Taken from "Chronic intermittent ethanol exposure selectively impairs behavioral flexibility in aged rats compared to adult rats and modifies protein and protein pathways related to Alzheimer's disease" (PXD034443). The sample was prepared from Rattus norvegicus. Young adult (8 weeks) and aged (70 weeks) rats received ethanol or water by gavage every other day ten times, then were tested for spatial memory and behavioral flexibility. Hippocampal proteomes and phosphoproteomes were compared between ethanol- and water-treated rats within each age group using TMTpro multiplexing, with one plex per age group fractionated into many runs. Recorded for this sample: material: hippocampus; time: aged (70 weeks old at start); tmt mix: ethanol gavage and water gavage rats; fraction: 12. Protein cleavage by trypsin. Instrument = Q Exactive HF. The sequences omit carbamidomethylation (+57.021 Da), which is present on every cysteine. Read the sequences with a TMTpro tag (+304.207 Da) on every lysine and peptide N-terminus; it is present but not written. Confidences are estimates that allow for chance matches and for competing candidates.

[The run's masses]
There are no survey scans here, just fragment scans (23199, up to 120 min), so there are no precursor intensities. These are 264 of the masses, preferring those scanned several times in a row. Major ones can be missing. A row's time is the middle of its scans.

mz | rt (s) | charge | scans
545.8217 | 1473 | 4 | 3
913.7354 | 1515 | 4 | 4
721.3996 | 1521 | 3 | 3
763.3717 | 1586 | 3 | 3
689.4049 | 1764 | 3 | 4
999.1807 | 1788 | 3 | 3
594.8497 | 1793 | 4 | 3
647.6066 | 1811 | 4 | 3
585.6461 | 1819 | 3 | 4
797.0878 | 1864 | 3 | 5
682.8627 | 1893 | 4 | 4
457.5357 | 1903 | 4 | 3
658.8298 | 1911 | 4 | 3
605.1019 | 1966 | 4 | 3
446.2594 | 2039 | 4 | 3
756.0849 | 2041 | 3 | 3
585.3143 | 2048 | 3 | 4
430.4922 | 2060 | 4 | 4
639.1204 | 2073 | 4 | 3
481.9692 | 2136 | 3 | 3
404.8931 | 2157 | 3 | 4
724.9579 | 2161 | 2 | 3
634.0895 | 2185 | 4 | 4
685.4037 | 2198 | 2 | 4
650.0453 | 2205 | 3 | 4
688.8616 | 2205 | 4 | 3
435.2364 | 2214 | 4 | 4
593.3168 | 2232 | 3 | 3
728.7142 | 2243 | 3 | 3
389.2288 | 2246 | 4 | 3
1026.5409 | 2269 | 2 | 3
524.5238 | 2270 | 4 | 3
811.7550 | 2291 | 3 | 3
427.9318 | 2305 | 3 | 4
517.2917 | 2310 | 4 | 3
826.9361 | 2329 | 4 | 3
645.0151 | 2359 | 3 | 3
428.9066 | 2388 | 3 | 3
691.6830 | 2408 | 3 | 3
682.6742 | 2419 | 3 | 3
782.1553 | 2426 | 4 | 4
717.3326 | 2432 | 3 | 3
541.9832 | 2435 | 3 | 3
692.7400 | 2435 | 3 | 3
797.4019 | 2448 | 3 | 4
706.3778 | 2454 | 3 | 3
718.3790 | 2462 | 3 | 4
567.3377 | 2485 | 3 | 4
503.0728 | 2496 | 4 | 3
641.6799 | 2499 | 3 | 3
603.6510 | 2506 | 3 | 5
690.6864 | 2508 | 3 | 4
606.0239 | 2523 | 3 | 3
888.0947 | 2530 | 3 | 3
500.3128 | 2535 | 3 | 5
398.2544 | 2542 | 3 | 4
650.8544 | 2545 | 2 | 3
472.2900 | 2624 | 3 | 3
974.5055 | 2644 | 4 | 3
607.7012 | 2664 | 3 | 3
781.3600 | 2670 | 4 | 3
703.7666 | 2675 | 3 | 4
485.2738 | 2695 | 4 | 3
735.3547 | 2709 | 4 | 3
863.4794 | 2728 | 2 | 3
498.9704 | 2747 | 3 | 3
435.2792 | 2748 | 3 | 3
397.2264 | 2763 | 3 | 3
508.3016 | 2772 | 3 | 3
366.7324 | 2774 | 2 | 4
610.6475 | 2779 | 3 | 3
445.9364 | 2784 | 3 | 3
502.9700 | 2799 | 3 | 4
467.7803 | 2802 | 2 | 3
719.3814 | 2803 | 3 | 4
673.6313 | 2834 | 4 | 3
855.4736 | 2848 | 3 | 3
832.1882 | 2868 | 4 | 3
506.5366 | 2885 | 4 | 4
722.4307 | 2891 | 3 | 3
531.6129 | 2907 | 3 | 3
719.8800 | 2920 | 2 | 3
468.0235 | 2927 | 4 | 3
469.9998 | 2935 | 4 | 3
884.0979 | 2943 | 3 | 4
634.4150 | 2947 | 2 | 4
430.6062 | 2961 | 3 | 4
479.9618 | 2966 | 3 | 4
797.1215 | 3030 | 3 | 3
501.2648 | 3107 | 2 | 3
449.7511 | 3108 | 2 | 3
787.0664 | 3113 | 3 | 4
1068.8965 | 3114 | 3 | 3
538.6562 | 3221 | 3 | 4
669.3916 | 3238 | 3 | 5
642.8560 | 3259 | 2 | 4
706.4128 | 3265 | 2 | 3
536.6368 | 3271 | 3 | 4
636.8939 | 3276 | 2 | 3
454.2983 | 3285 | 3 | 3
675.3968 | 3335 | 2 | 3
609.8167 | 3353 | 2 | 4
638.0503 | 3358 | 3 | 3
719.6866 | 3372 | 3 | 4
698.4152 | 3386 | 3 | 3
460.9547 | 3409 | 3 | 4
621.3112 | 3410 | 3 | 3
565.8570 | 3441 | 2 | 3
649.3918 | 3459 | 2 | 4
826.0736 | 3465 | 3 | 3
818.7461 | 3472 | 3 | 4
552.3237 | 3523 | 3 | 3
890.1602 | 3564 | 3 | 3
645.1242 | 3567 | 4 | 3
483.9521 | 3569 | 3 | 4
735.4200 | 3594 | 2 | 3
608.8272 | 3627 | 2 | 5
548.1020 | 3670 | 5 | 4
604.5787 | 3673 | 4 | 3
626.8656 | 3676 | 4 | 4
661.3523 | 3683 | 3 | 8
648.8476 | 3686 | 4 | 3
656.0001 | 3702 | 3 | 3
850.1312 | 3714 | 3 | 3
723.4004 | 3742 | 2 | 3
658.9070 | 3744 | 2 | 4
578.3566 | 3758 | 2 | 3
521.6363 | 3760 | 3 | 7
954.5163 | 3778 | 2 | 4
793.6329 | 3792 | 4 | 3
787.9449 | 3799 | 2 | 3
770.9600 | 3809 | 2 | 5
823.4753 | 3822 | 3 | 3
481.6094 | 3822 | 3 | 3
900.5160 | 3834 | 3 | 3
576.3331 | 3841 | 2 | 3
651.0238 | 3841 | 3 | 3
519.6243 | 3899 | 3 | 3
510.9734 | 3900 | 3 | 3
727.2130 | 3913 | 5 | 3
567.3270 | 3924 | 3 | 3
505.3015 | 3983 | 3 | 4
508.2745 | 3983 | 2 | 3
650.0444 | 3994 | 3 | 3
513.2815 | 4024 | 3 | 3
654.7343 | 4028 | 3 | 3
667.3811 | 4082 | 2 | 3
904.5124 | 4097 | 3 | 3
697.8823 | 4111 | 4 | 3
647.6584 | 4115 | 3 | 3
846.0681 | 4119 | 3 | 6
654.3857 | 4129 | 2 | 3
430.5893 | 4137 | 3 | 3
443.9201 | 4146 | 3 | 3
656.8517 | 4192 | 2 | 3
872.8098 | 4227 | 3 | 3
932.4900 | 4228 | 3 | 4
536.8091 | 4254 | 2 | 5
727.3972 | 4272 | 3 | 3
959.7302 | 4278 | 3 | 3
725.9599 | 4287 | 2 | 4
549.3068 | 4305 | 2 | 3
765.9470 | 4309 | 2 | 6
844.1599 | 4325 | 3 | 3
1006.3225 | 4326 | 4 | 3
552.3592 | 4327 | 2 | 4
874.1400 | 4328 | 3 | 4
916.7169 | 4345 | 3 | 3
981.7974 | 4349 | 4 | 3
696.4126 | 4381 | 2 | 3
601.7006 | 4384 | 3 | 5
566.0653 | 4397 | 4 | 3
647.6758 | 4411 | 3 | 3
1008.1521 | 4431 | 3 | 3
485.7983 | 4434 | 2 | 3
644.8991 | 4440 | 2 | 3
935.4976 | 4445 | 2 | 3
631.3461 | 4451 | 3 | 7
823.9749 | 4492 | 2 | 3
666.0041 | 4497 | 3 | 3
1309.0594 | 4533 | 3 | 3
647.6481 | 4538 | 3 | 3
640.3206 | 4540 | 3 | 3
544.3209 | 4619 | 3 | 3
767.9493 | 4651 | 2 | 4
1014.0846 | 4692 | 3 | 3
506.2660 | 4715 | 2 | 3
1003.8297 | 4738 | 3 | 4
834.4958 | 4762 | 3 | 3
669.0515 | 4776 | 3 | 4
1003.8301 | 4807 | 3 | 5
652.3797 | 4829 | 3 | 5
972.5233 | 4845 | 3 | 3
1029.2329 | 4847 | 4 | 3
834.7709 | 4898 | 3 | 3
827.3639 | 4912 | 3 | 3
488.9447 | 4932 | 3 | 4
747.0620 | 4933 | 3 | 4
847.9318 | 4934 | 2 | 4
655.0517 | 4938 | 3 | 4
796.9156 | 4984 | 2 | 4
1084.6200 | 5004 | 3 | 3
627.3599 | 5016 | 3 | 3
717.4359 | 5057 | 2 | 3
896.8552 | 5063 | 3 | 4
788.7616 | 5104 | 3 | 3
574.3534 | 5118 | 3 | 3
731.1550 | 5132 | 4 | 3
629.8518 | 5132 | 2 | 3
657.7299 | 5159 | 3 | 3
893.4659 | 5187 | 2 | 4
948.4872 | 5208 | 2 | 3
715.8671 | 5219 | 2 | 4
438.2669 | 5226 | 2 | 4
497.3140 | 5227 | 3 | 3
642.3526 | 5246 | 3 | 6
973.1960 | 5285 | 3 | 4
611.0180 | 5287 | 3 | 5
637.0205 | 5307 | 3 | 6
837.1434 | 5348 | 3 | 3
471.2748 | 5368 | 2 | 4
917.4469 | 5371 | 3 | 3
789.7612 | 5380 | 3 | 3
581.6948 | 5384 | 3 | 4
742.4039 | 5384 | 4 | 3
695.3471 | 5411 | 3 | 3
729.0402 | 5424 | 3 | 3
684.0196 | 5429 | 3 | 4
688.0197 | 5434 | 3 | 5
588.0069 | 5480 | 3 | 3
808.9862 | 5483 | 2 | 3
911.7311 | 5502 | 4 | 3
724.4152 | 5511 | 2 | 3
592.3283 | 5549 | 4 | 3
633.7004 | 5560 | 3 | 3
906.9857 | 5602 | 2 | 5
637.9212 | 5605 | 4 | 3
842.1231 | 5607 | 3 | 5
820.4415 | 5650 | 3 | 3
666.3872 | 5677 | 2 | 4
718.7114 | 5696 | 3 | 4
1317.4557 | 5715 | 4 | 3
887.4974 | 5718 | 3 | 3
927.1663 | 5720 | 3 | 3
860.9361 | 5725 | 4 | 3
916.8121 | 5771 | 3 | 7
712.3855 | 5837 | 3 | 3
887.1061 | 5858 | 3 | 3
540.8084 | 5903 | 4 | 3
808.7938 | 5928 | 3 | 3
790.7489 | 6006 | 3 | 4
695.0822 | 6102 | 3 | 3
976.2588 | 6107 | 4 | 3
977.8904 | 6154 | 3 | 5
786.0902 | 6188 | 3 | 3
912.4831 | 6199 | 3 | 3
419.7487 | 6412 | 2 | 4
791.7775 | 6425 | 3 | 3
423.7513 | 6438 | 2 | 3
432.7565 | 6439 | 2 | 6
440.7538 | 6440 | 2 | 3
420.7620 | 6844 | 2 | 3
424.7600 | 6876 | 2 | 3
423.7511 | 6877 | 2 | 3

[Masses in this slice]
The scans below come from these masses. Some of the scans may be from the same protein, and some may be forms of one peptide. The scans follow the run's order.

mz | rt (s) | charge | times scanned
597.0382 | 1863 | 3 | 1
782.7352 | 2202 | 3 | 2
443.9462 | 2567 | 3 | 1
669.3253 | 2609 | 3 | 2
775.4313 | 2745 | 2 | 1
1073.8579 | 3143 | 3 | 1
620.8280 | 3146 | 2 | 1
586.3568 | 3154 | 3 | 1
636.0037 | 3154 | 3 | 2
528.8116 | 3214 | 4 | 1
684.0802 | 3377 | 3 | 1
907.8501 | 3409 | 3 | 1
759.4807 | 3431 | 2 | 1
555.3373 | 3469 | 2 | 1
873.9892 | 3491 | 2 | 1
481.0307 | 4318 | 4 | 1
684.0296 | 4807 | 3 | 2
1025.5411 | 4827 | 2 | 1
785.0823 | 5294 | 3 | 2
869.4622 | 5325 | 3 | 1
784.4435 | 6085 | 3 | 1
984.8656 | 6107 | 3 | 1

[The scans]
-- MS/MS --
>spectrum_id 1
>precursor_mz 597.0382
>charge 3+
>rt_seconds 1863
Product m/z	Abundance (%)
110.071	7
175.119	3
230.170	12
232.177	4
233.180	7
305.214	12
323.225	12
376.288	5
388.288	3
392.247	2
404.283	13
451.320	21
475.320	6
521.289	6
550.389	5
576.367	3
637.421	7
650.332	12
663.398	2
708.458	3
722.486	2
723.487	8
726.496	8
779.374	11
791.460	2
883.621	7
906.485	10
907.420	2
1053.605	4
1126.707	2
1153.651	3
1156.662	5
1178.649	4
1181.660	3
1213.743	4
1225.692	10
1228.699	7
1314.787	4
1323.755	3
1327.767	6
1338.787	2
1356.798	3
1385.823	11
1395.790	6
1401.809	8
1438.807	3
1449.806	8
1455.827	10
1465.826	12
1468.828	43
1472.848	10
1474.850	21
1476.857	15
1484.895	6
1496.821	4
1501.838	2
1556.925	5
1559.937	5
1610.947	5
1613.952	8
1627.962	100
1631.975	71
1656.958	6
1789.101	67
Putative peptide: VATSQDKK [high, 90%]
Fragment annotation: 305.214 is intact tag; 376.288 is a1; 404.283 is b1; 451.320 is y1; 475.320 is b2; 576.367 is b3; 663.398 is b4; 791.460 is b5; 883.621 is y2; 906.485 is b6; 1126.707 is y4; 1213.743 is y5; 1314.787 is y6; 1338.787 is b7; 1385.823 is y7; 1789.101 is precursor
Apparently also in the isolation window: SEEEQSSASVK (3+, m/z 596.99): 521.289 is b2; 550.389 is y2; 637.421 is y3; 650.332 is b3; 708.458 is y4; 779.374 is b4

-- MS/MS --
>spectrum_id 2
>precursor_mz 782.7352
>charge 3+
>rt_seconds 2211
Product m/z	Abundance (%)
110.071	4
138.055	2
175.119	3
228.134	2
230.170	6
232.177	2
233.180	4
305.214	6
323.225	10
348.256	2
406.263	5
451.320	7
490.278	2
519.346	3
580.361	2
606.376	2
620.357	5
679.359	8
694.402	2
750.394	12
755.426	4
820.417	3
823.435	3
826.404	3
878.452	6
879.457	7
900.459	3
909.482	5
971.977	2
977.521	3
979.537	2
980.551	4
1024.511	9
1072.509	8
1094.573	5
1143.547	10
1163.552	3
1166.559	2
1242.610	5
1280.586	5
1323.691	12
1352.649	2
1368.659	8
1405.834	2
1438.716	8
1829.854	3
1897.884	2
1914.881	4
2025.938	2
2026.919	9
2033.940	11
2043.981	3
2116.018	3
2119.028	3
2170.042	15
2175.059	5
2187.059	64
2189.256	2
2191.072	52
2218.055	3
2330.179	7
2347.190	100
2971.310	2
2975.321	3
Putative peptide: TLSTSDDVEDRENEK [high, 90%]
Fragment annotation: 305.214 is intact tag; 406.263 is b1; 451.320 is y1; 490.278 is y5++; 519.346 is b2; 580.361 is y2; 606.376 is b3; 694.402 is y3; 909.482 is b6; 979.537 is y5; 1024.511 is b7; 1094.573 is y6

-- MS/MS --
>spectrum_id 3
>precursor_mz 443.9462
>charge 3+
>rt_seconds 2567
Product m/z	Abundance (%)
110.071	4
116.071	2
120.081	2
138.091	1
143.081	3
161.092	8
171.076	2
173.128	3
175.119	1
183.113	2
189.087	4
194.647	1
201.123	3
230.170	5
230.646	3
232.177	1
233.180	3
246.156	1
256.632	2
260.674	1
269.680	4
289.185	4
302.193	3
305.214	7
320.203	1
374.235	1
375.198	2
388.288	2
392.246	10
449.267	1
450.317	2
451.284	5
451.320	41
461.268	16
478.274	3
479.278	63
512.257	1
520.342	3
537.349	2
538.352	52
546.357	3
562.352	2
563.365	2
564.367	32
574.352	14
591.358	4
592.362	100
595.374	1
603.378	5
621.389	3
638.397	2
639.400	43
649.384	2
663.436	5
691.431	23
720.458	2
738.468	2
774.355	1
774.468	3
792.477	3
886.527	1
Putative peptide: SSLVTSK [very high, 99%]
Fragment annotation: 161.092 is int. TS-CO; 171.076 is int. TS-H2O; 173.128 is int. SL-CO; 183.113 is int. SL-H2O; 189.087 is int. TS; 201.123 is int. SL; 260.674 is y2-H2O++; 269.680 is y2++; 305.214 is intact tag; 320.203 is y3++; 392.246 is b1; 451.284 is a2; 451.320 is y1; 461.268 is b2-H2O; 479.278 is b2; 520.342 is y2-H2O; 538.352 is y2; 564.367 is a3; 574.352 is b3-H2O; 592.362 is b3; 621.389 is y3-H2O; 639.400 is y3; 663.436 is a4; 691.431 is b4; 720.458 is y4-H2O; 738.468 is y4; 774.468 is b5-H2O; 792.477 is b5

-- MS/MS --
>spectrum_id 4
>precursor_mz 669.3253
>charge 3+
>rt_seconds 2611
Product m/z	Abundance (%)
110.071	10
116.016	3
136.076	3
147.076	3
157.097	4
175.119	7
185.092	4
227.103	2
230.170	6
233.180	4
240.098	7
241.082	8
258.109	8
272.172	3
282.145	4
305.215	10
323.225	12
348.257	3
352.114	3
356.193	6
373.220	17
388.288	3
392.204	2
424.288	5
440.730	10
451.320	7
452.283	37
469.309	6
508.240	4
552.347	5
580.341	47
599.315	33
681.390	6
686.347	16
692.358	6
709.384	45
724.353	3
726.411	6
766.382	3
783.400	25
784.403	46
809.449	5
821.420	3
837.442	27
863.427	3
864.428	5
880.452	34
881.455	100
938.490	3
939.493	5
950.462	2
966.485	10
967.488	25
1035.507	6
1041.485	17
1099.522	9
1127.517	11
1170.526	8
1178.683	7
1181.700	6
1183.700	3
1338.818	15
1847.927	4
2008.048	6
Putative peptide: FQEQECPPSPEPTR [very high, 99%]
Fragment annotation: 157.097 is int. PS-CO; 175.119 is y1; 185.092 is int. PS; 227.103 is int. PE; 240.098 is int. QE-H2O; 258.109 is int. QE; 282.145 is int. PPS; 305.215 is intact tag; 356.193 is y3-NH3; 373.220 is y3; 392.204 is y7++; 424.288 is a1; 440.730 is y8++; 452.283 is b1; 508.240 is int. PPSPE; 552.347 is a2; 580.341 is b2; 599.315 is y5; 681.390 is a3; 686.347 is y6; 692.358 is b3-NH3; 709.384 is b3; 783.400 is y7; 809.449 is a4; 837.442 is b4; 863.427 is y8-NH3; 880.452 is y8; 938.490 is a5; 966.485 is b5

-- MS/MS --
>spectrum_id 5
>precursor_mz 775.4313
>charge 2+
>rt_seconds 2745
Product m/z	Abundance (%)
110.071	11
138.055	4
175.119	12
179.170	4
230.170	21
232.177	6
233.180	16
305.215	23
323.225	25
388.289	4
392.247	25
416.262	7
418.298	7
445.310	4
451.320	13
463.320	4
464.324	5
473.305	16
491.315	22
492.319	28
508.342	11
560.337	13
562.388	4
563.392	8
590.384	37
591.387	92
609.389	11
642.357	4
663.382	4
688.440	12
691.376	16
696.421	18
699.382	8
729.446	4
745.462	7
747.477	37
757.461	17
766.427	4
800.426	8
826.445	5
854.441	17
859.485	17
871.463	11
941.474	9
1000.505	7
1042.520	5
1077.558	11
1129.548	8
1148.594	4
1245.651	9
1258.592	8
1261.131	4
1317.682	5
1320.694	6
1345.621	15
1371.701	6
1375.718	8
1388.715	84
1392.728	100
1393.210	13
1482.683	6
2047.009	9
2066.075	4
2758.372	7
Putative peptide: PASMYSTGK [very high, 99%]
Fragment annotation: 305.215 is intact tag; 445.310 is a2; 451.320 is y1; 473.305 is b2; 491.315 is y2-NH3; 508.342 is y2; 560.337 is b3; 609.389 is y3; 663.382 is a4; 691.376 is b4; 696.421 is y4; 766.427 is precursor-H2O++; 826.445 is a5; 854.441 is b5; 859.485 is y5; 941.474 is b6; 1042.520 is b7; 1077.558 is y7; 1148.594 is y8

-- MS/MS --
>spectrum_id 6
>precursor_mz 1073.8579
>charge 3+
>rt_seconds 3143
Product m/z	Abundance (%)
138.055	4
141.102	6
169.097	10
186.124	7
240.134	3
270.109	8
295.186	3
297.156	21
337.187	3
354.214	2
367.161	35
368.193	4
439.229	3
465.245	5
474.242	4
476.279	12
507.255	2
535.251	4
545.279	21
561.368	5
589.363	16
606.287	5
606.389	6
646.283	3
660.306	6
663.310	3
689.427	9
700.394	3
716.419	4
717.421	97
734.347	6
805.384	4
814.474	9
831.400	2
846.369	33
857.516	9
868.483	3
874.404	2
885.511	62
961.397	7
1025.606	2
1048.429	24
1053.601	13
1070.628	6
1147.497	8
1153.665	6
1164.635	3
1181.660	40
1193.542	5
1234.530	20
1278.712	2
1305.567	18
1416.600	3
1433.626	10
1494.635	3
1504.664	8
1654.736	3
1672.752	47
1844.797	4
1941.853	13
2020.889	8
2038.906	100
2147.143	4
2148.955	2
Putative peptide: no reliable match

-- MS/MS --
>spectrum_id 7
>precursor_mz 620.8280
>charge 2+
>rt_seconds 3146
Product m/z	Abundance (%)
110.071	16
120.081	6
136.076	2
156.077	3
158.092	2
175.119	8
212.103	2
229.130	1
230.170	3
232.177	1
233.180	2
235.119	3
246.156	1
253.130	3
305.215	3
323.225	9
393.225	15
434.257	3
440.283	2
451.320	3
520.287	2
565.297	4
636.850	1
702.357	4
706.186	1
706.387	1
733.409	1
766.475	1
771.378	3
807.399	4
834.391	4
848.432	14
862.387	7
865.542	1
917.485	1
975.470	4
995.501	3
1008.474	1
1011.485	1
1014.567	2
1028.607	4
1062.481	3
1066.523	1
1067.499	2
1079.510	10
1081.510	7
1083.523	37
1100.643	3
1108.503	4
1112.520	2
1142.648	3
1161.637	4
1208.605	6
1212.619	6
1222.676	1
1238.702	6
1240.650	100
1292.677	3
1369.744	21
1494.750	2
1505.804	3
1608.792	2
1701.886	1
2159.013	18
Putative peptide: EADLDFAR [very high, 99%]
Fragment annotation: 120.081 is imm(F); 158.092 is y1-NH3; 175.119 is y1; 229.130 is y2-NH3; 246.156 is y2; 305.215 is intact tag; 393.225 is y3; 434.257 is b1; 733.409 is b4; 807.399 is y7; 848.432 is b5; 995.501 is b6; 1240.650 is precursor

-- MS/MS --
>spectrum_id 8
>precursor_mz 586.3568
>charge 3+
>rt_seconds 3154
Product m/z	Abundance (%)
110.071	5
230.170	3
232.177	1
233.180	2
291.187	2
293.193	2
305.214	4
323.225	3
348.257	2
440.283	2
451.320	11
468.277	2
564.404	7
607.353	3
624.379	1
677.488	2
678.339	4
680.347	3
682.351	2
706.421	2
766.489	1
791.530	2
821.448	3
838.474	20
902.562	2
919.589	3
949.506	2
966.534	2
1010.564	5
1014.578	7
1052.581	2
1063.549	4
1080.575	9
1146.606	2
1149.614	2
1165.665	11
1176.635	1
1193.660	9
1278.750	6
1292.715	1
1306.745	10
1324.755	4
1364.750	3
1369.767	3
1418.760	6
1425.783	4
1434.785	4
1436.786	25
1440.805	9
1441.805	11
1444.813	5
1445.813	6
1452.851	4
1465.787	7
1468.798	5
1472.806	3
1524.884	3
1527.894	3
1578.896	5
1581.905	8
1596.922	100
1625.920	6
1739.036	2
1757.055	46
Putative peptide: YRVDQNLLK [very high, 99%]
Fragment annotation: 305.214 is intact tag; 440.283 is a1; 451.320 is y1; 468.277 is b1; 564.404 is y2; 607.353 is b2-NH3; 624.379 is b2; 677.488 is y3; 706.421 is b3-NH3; 791.530 is y4; 821.448 is b4-NH3; 838.474 is b4; 902.562 is y5-NH3; 919.589 is y5; 949.506 is b5-NH3; 966.534 is b5; 1052.581 is a6; 1063.549 is b6-NH3; 1080.575 is b6; 1165.665 is a7; 1176.635 is b7-NH3; 1193.660 is b7; 1278.750 is a8; 1306.745 is b8; 1757.055 is precursor

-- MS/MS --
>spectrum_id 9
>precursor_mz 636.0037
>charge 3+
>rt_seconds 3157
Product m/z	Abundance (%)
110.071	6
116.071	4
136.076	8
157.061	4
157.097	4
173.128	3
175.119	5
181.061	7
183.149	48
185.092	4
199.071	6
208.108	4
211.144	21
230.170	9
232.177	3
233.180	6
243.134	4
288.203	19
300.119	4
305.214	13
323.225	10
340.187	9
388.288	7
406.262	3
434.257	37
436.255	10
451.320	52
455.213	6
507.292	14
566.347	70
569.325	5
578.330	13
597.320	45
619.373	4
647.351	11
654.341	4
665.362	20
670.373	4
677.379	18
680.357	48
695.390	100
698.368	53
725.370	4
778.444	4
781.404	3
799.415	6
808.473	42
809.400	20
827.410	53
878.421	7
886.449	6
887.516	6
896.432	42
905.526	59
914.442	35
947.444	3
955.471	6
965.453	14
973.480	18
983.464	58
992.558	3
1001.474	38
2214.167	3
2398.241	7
Putative peptide: EYTESSPLEDK [very high, 99%]
Fragment annotation: 136.076 is imm(Y); 157.097 is int. SP-CO; 183.149 is int. PL-CO; 185.092 is int. SP; 211.144 is int. PL; 243.134 is int. LE; 305.214 is intact tag; 340.187 is int. PLE; 406.262 is a1; 434.257 is b1; 451.320 is y1; 455.213 is int. PLED; 566.347 is y2; 569.325 is a2; 597.320 is b2; 670.373 is a3; 677.379 is y3-H2O; 680.357 is b3-H2O; 695.390 is y3; 698.368 is b3; 799.415 is a4; 808.473 is y4; 809.400 is b4-H2O; 827.410 is b4; 886.449 is a5; 887.516 is y5-H2O; 896.432 is b5-H2O; 905.526 is y5; 914.442 is b5; 973.480 is a6; 983.464 is b6-H2O; 992.558 is y6; 1001.474 is b6

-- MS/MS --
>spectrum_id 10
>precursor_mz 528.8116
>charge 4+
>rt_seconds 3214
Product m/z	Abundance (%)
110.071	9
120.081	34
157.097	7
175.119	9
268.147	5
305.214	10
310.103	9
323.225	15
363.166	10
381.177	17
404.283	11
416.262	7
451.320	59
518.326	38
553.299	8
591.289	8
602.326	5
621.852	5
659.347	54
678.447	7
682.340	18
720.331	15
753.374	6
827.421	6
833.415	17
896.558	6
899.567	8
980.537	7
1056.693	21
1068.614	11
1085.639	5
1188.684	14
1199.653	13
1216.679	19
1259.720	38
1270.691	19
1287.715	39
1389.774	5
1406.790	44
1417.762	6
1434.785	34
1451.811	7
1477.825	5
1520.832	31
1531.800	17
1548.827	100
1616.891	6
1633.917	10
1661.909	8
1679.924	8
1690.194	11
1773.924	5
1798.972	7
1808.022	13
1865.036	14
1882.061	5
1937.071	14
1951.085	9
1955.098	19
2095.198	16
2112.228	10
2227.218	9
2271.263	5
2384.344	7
Putative peptide: REERPLMAFNIK [high, 95%]
Fragment annotation: 120.081 is imm(F); 305.214 is intact tag; 451.320 is y1; 678.447 is y3; 896.558 is y5; 1068.614 is b6-NH3; 1085.639 is b6; 1188.684 is a7; 1199.653 is b7-NH3; 1216.679 is b7; 1259.720 is a8; 1270.691 is b8-NH3; 1287.715 is b8; 1406.790 is a9; 1417.762 is b9-NH3; 1434.785 is b9; 1520.832 is a10; 1531.800 is b10-NH3; 1548.827 is b10; 1633.917 is y11-H2O; 1661.909 is b11; 2112.228 is precursor

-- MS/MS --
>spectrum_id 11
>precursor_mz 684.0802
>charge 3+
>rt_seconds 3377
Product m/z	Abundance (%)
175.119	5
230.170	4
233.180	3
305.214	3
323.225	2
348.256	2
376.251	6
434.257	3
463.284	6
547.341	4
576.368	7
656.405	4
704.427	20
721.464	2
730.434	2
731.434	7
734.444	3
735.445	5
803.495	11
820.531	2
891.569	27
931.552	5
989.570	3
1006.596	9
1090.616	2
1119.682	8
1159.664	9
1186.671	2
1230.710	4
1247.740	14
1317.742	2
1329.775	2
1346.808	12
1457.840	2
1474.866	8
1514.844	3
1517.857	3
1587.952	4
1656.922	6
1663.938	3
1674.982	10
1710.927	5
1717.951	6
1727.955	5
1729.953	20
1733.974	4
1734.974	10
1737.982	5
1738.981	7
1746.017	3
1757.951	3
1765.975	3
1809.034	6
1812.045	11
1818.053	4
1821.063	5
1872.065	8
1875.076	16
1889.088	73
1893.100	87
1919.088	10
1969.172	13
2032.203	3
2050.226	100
Putative peptide: ASLQVQLDAVNKR [very high, 99%]
Fragment annotation: 175.119 is y1; 305.214 is intact tag; 348.256 is a1; 376.251 is b1; 463.284 is b2; 576.368 is b3; 704.427 is b4; 721.464 is y3; 803.495 is b5; 820.531 is y4; 891.569 is y5; 931.552 is b6; 989.570 is y6-NH3; 1006.596 is y6; 1119.682 is y7; 1159.664 is b8; 1230.710 is b9; 1247.740 is y8; 1329.775 is b10; 1346.808 is y9; 1457.840 is y10-NH3; 1474.866 is y10; 1587.952 is y11; 1674.982 is y12; 2050.226 is precursor

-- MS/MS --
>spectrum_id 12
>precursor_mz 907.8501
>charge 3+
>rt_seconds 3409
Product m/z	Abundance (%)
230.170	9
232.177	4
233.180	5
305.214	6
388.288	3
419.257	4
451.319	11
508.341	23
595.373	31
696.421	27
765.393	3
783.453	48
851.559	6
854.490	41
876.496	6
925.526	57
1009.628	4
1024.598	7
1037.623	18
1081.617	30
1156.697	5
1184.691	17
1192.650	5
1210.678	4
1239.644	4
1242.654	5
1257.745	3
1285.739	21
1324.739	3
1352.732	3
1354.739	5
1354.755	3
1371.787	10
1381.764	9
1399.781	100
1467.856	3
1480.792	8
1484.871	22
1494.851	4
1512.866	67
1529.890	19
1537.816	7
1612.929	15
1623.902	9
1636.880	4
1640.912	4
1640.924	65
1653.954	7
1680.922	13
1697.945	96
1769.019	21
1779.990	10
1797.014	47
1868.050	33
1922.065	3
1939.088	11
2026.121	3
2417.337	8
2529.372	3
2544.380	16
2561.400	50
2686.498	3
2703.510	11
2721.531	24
Putative peptide: NKGEFTNLQGVAASTSGK [very high, 99%]
Fragment annotation: 305.214 is intact tag; 419.257 is b1; 451.319 is y1; 508.341 is y2; 595.373 is y3; 696.421 is y4; 783.453 is y5; 851.559 is b2; 854.490 is y6; 925.526 is y7; 1009.628 is a4; 1024.598 is y8; 1037.623 is b4; 1081.617 is y9; 1156.697 is a5; 1184.691 is b5; 1192.650 is y10-NH3; 1257.745 is a6; 1285.739 is b6; 1371.787 is a7; 1381.764 is b7-H2O; 1399.781 is b7; 1484.871 is a8; 1494.851 is b8-H2O; 1512.866 is b8; 1612.929 is a9; 1623.902 is b9-NH3; 1640.924 is b9; 1680.922 is b10-NH3; 1697.945 is b10; 1769.019 is a11; 1779.990 is b11-NH3; 1797.014 is b11; 1868.050 is b12; 1922.065 is b13-NH3; 1939.088 is b13; 2026.121 is b14; 2721.531 is precursor

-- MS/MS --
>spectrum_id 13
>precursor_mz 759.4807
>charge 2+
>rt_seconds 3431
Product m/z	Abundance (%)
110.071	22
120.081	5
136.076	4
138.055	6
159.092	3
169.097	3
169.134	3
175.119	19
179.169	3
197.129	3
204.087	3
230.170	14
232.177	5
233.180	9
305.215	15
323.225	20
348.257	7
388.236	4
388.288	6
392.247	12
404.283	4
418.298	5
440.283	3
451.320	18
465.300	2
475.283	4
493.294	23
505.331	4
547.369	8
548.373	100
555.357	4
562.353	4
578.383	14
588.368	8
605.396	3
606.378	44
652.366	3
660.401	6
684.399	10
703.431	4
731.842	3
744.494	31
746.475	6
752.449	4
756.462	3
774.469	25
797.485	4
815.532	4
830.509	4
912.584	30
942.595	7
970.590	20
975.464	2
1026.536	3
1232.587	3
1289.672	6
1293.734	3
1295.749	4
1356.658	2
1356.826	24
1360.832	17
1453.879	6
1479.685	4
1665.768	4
Putative peptide: STLPAPVPK [very high, 99%]
Fragment annotation: 169.097 is int. PA; 169.134 is int. PV-CO; 197.129 is int. PV; 305.215 is intact tag; 392.247 is b1; 451.320 is y1; 465.300 is a2; 475.283 is b2-H2O; 493.294 is b2; 548.373 is y2; 578.383 is a3; 588.368 is b3-H2O; 606.378 is b3; 703.431 is b4; 744.494 is y4; 746.475 is a5; 756.462 is b5-H2O; 774.469 is b5; 815.532 is y5; 912.584 is y6; 942.595 is a7; 970.590 is b7

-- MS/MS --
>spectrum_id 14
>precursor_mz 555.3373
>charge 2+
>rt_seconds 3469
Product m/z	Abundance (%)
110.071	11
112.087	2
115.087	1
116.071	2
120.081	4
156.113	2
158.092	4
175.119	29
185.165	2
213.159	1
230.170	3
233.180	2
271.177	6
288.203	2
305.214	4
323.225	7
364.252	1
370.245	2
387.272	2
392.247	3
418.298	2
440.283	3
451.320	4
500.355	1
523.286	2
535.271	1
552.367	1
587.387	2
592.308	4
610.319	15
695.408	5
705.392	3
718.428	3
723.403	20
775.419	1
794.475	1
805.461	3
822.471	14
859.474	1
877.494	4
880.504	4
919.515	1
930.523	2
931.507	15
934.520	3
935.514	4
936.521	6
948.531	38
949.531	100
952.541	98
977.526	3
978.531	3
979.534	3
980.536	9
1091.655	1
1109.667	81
Putative peptide: SMSIVLR [very high, 99%]
Fragment annotation: 112.087 is imm(R-NH3); 158.092 is y1-NH3; 175.119 is y1; 271.177 is y2-NH3; 288.203 is y2; 305.214 is intact tag; 364.252 is a1; 370.245 is y3-NH3; 387.272 is y3; 392.247 is b1; 500.355 is y4; 523.286 is b2; 587.387 is y5; 592.308 is b3-H2O; 610.319 is b3; 695.408 is a4; 705.392 is b4-H2O; 718.428 is y6; 723.403 is b4; 794.475 is a5; 822.471 is b5; 1109.667 is precursor

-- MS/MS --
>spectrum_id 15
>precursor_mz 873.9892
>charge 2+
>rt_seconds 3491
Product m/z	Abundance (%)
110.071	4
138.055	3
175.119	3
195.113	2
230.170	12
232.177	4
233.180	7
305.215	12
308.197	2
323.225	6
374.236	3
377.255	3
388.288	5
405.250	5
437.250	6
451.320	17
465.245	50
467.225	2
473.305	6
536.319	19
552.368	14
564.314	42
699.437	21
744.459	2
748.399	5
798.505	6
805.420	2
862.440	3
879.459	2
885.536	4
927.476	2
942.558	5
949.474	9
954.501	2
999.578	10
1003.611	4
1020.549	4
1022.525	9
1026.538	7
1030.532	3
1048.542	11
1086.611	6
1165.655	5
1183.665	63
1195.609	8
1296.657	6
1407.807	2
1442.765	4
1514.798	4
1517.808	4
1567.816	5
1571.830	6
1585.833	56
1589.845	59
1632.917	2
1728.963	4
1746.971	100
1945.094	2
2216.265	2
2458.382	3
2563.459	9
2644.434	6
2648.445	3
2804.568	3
Putative peptide: CVPSGGSVFTK [very high, 99%]
Fragment annotation: 305.215 is intact tag; 437.250 is a1; 451.320 is y1; 465.245 is b1; 536.319 is a2; 552.368 is y2; 564.314 is b2; 699.437 is y3; 748.399 is b4; 798.505 is y4; 805.420 is b5; 862.440 is b6; 885.536 is y5; 942.558 is y6; 949.474 is b7; 999.578 is y7; 1020.549 is a8; 1030.532 is b8-H2O; 1048.542 is b8; 1086.611 is y8; 1165.655 is y9-H2O; 1183.665 is y9; 1195.609 is b9; 1296.657 is b10; 1746.971 is precursor

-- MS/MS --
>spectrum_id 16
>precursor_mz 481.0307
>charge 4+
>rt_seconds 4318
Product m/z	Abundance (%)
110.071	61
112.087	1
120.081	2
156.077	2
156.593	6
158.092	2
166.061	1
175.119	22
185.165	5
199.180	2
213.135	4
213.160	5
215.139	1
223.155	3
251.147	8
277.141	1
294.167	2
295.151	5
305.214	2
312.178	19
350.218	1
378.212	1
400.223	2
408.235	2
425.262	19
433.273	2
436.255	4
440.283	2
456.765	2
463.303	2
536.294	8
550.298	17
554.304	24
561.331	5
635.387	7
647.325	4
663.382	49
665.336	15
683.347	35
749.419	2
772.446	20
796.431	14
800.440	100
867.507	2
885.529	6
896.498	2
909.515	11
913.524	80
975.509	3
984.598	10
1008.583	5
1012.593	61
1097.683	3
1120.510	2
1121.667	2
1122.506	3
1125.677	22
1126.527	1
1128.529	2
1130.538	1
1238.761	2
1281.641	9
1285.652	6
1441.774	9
Putative peptide: MNLHLVLIEELHR [very high, 99%]
Fragment annotation: 110.071 is imm(H); 112.087 is imm(R-NH3); 156.593 is y2++; 158.092 is y1-NH3; 175.119 is y1; 185.165 is int. LV-CO; 213.135 is y3++; 213.160 is int. LV; 294.167 is y2-H2O; 295.151 is y2-NH3; 305.214 is intact tag; 312.178 is y2; 350.218 is int. HLV; 408.235 is y3-NH3; 425.262 is y3; 436.255 is b1; 463.303 is int. LHLV; 536.294 is y4-H2O; 550.298 is b2; 554.304 is y4; 561.331 is y9++; 635.387 is a3; 663.382 is b3; 665.336 is y5-H2O; 683.347 is y5; 772.446 is a4; 796.431 is y6; 800.440 is b4; 885.529 is a5; 896.498 is b5-NH3; 909.515 is y7; 913.524 is b5; 984.598 is a6; 1008.583 is y8; 1012.593 is b6; 1097.683 is a7; 1121.667 is y9; 1125.677 is b7; 1238.761 is b8

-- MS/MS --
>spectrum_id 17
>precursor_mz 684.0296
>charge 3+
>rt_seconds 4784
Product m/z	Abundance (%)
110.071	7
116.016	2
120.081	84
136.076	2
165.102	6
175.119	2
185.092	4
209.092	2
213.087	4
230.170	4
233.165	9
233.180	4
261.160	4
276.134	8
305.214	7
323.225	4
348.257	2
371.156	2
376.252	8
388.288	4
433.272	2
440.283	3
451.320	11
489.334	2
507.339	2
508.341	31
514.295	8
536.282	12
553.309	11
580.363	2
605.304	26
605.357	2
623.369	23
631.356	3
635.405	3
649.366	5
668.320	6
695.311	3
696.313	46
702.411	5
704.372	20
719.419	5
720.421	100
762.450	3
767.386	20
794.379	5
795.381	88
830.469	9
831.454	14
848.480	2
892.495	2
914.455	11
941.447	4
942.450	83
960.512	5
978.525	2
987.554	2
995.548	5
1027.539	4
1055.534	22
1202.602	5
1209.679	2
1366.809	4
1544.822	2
Putative peptide: ACCVFIFQPN[Deamidated]GK [very high, 99%]
Fragment annotation: 120.081 is imm(F); 185.092 is int. PN[Deamidated]-CO; 213.087 is int. PN[Deamidated]; 233.165 is int. FI-CO; 261.160 is int. FI; 276.134 is int. FQ; 305.214 is intact tag; 348.257 is a1; 376.252 is b1; 451.320 is y1; 508.341 is y2; 536.282 is b2; 605.357 is y3-H2O; 623.369 is y3; 668.320 is a3; 696.313 is b3; 702.411 is y4-H2O; 720.421 is y4; 767.386 is a4; 795.381 is b4; 831.454 is y5-NH3; 848.480 is y5; 914.455 is a5; 942.450 is b5; 978.525 is y6-NH3; 995.548 is y6; 1027.539 is a6; 1055.534 is b6; 1202.602 is b7

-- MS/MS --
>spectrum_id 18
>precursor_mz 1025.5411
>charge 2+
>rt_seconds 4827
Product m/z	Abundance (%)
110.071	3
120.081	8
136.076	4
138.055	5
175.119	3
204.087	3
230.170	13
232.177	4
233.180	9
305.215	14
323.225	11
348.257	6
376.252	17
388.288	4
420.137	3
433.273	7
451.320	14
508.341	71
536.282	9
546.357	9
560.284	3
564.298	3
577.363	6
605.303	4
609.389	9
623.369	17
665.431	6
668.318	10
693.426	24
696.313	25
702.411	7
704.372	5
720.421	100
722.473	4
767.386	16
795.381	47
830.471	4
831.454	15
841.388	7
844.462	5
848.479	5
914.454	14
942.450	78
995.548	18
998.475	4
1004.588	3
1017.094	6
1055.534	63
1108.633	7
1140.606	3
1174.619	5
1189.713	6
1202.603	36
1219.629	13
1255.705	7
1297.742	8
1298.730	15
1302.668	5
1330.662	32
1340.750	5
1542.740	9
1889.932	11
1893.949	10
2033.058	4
The same neutral mass as scan 17, at another charge. The peaks in common include scan 17's b6, b7, y1, y2, y3, y4, y5 and y6.
Putative peptide: ACCVFIFQPN[Deamidated]GK [very high, 99%]
Fragment annotation: 120.081 is imm(F); 305.215 is intact tag; 348.257 is a1; 376.252 is b1; 420.137 is int. CCV; 451.320 is y1; 508.341 is y2; 536.282 is b2; 623.369 is y3; 668.318 is a3; 696.313 is b3; 702.411 is y4-H2O; 720.421 is y4; 767.386 is a4; 795.381 is b4; 831.454 is y5-NH3; 848.479 is y5; 914.454 is a5; 942.450 is b5; 995.548 is y6; 1055.534 is b6; 1108.633 is y7; 1202.603 is b7; 1255.705 is y8; 1302.668 is a8; 1330.662 is b8; 1542.740 is b10

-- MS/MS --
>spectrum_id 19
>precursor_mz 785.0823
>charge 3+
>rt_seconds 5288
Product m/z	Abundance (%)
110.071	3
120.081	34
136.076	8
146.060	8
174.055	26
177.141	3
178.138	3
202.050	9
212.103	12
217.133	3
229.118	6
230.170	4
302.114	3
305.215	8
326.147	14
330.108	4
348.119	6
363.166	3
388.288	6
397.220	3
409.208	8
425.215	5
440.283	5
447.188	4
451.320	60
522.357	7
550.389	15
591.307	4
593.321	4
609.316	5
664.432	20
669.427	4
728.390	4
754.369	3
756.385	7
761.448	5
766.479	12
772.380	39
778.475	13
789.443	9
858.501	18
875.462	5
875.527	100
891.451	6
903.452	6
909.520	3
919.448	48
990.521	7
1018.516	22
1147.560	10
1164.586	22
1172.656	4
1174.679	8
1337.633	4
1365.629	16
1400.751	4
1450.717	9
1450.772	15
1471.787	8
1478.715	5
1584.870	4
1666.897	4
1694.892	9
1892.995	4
Putative peptide: no peptide assigned

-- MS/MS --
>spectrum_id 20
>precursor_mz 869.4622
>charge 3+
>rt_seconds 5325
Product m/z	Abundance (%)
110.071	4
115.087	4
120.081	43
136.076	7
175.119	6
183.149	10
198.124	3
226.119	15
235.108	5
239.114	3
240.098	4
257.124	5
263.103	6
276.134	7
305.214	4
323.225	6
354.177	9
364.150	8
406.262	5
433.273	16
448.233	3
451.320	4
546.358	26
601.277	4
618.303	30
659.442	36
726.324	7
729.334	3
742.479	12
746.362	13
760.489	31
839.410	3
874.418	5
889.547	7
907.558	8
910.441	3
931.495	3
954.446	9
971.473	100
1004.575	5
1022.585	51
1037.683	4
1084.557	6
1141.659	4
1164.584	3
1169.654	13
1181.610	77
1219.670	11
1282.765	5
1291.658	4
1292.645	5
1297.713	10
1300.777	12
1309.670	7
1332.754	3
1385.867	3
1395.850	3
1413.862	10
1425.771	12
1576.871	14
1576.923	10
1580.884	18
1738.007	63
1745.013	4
Putative peptide: QILTFDFQQPIPQQPMQSR [very high, 99%]
Fragment annotation: 120.081 is imm(F); 175.119 is y1; 198.124 is int. QP-CO; 226.119 is int. QP; 235.108 is int. FD-CO; 257.124 is int. QQ; 263.103 is int. FD; 276.134 is int. FQ; 305.214 is intact tag; 354.177 is int. QQP; 364.150 is int. TFD; 433.273 is b1; 546.358 is b2; 601.277 is y5-NH3; 618.303 is y5; 659.442 is b3; 729.334 is y6-NH3; 742.479 is b4-H2O; 746.362 is y6; 760.489 is b4; 874.418 is y7; 889.547 is b5-H2O; 907.558 is b5; 954.446 is y8-NH3; 971.473 is y8; 1004.575 is b6-H2O; 1022.585 is b6; 1084.557 is y9; 1141.659 is a7; 1164.584 is y10-NH3; 1169.654 is b7; 1181.610 is y10; 1291.658 is y11-H2O; 1292.645 is y11-NH3; 1297.713 is b8; 1309.670 is y11; 1425.771 is b9

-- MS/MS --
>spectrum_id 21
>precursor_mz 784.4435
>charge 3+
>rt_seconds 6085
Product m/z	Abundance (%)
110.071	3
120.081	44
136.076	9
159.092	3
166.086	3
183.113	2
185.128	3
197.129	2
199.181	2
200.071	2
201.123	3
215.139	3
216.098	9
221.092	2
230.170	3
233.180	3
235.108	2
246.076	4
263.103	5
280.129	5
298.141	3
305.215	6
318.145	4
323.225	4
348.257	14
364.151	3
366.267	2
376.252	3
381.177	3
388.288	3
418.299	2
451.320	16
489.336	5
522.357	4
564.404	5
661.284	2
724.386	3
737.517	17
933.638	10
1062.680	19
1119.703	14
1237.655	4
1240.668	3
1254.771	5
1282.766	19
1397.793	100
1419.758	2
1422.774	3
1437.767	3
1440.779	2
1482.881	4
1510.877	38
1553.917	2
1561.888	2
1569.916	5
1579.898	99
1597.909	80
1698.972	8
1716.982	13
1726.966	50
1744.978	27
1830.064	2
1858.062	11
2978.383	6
Putative peptide: KPVEGYDISFLITNF [very high, 99%]
Fragment annotation: 120.081 is imm(F); 136.076 is imm(Y); 166.086 is y1; 183.113 is int. IS-H2O; 197.129 is int. PV; 201.123 is int. IS; 215.139 is int. IT; 216.098 is int. TN; 221.092 is int. GY; 235.108 is int. SF; 263.103 is y2-NH3; 280.129 is y2; 305.215 is intact tag; 364.151 is y3-NH3; 381.177 is y3; 661.284 is int. PVEGYD; 737.517 is b1; 933.638 is b3; 1062.680 is b4; 1119.703 is b5; 1254.771 is a6; 1282.766 is b6; 1397.793 is b7; 1482.881 is a8; 1510.877 is b8; 1569.916 is a9; 1579.898 is b9-H2O; 1597.909 is b9; 1716.982 is a10; 1726.966 is b10-H2O; 1744.978 is b10; 1830.064 is a11; 1858.062 is b11

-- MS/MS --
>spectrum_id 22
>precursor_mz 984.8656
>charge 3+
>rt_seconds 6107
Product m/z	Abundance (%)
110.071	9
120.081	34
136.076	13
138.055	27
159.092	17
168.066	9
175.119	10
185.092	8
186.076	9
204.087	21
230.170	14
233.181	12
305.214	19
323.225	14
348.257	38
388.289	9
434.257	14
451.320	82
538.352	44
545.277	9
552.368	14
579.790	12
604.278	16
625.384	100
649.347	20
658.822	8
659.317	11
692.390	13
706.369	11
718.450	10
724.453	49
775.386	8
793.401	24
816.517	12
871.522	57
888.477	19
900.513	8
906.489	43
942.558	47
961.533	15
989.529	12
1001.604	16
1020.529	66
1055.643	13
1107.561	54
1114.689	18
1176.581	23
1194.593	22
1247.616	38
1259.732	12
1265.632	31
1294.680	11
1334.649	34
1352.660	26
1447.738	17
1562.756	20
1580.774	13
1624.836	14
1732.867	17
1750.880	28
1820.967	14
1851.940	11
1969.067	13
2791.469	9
Putative peptide: ESQGSLNSSASLDLGFLAFVSSK [very high, 99%]
Fragment annotation: 120.081 is imm(F); 305.214 is intact tag; 434.257 is b1; 451.320 is y1; 538.352 is y2; 625.384 is y3; 649.347 is b3; 706.369 is b4; 724.453 is y4; 775.386 is b5-H2O; 793.401 is b5; 871.522 is y5; 888.477 is b6-H2O; 906.489 is b6; 942.558 is y6; 1020.529 is b7; 1055.643 is y7; 1107.561 is b8; 1176.581 is b9-H2O; 1194.593 is b9; 1247.616 is b10-H2O; 1259.732 is y9; 1265.632 is b10; 1334.649 is b11-H2O; 1352.660 is b11; 1447.738 is b12-H2O; 1562.756 is b13-H2O; 1580.774 is b13; 1732.867 is b15-H2O; 1750.880 is b15

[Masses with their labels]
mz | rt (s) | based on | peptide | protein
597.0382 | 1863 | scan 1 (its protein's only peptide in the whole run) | VATSQDKK | Atp1a3 (rests on one peptide)
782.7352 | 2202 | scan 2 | TLSTSDDVEDRENEK | Exoc4
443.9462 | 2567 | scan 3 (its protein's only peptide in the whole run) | SSLVTSK | Ensa (rests on one peptide)
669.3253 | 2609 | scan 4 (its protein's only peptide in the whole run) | FQEQECPPSPEPTR | Rras2 (rests on one peptide)
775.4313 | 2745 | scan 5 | PASMYSTGK | Trim2
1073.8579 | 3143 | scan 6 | unassigned | -
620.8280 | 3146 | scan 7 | EADLDFAR | Exoc4
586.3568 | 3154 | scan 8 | YRVDQNLLK | Thop1
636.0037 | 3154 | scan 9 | EYTESSPLEDK | Vps13a
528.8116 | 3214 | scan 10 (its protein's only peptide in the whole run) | REERPLMAFNIK | Fam171a1 (rests on one peptide)
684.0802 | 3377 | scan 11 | ASLQVQLDAVNKR | Trim2
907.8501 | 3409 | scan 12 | NKGEFTNLQGVAASTSGK | Trim2
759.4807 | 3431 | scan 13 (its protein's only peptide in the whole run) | STLPAPVPK | Bptf (rests on one peptide)
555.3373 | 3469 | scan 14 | SMSIVLR | Vps13a
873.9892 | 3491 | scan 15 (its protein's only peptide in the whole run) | CVPSGGSVFTK | Cfap298 (rests on one peptide)
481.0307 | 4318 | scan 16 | MNLHLVLIEELHR | Exoc4
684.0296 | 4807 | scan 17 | ACCVFIFQPN[Deamidated]GK | Trim2
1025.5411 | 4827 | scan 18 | ACCVFIFQPN[Deamidated]GK | Trim2
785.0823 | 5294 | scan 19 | unassigned | -
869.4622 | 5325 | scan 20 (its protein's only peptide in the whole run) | QILTFDFQQPIPQQPMQSR | Prmt7 (rests on one peptide)
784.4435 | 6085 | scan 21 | KPVEGYDISFLITNF | Arpc4
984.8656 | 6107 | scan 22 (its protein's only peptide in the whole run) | ESQGSLNSSASLDLGFLAFVSSK | Rgs14 (rests on one peptide)

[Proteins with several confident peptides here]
- Scans 2, 7 and 16: 3 peptides of Exocyst complex component 4 (Exoc4, Q62824). These scans cover residues 30-44, 186-198 and 890-897 of its 975 residues.
- Scans 5, 11, 12, 17 and 18: 4 peptides of Tripartite motif-containing protein 2 (Trim2, D3ZQG6). These scans cover residues 163-175, 454-462, 482-499 and 596-607 of its 744 residues.
- Scans 9 and 14: 2 peptides of Vacuolar protein sorting 13 homolog A (Vps13a, A0A8I5ZVN0). These scans cover residues 495-501 and 2998-3008 of its 3456 residues.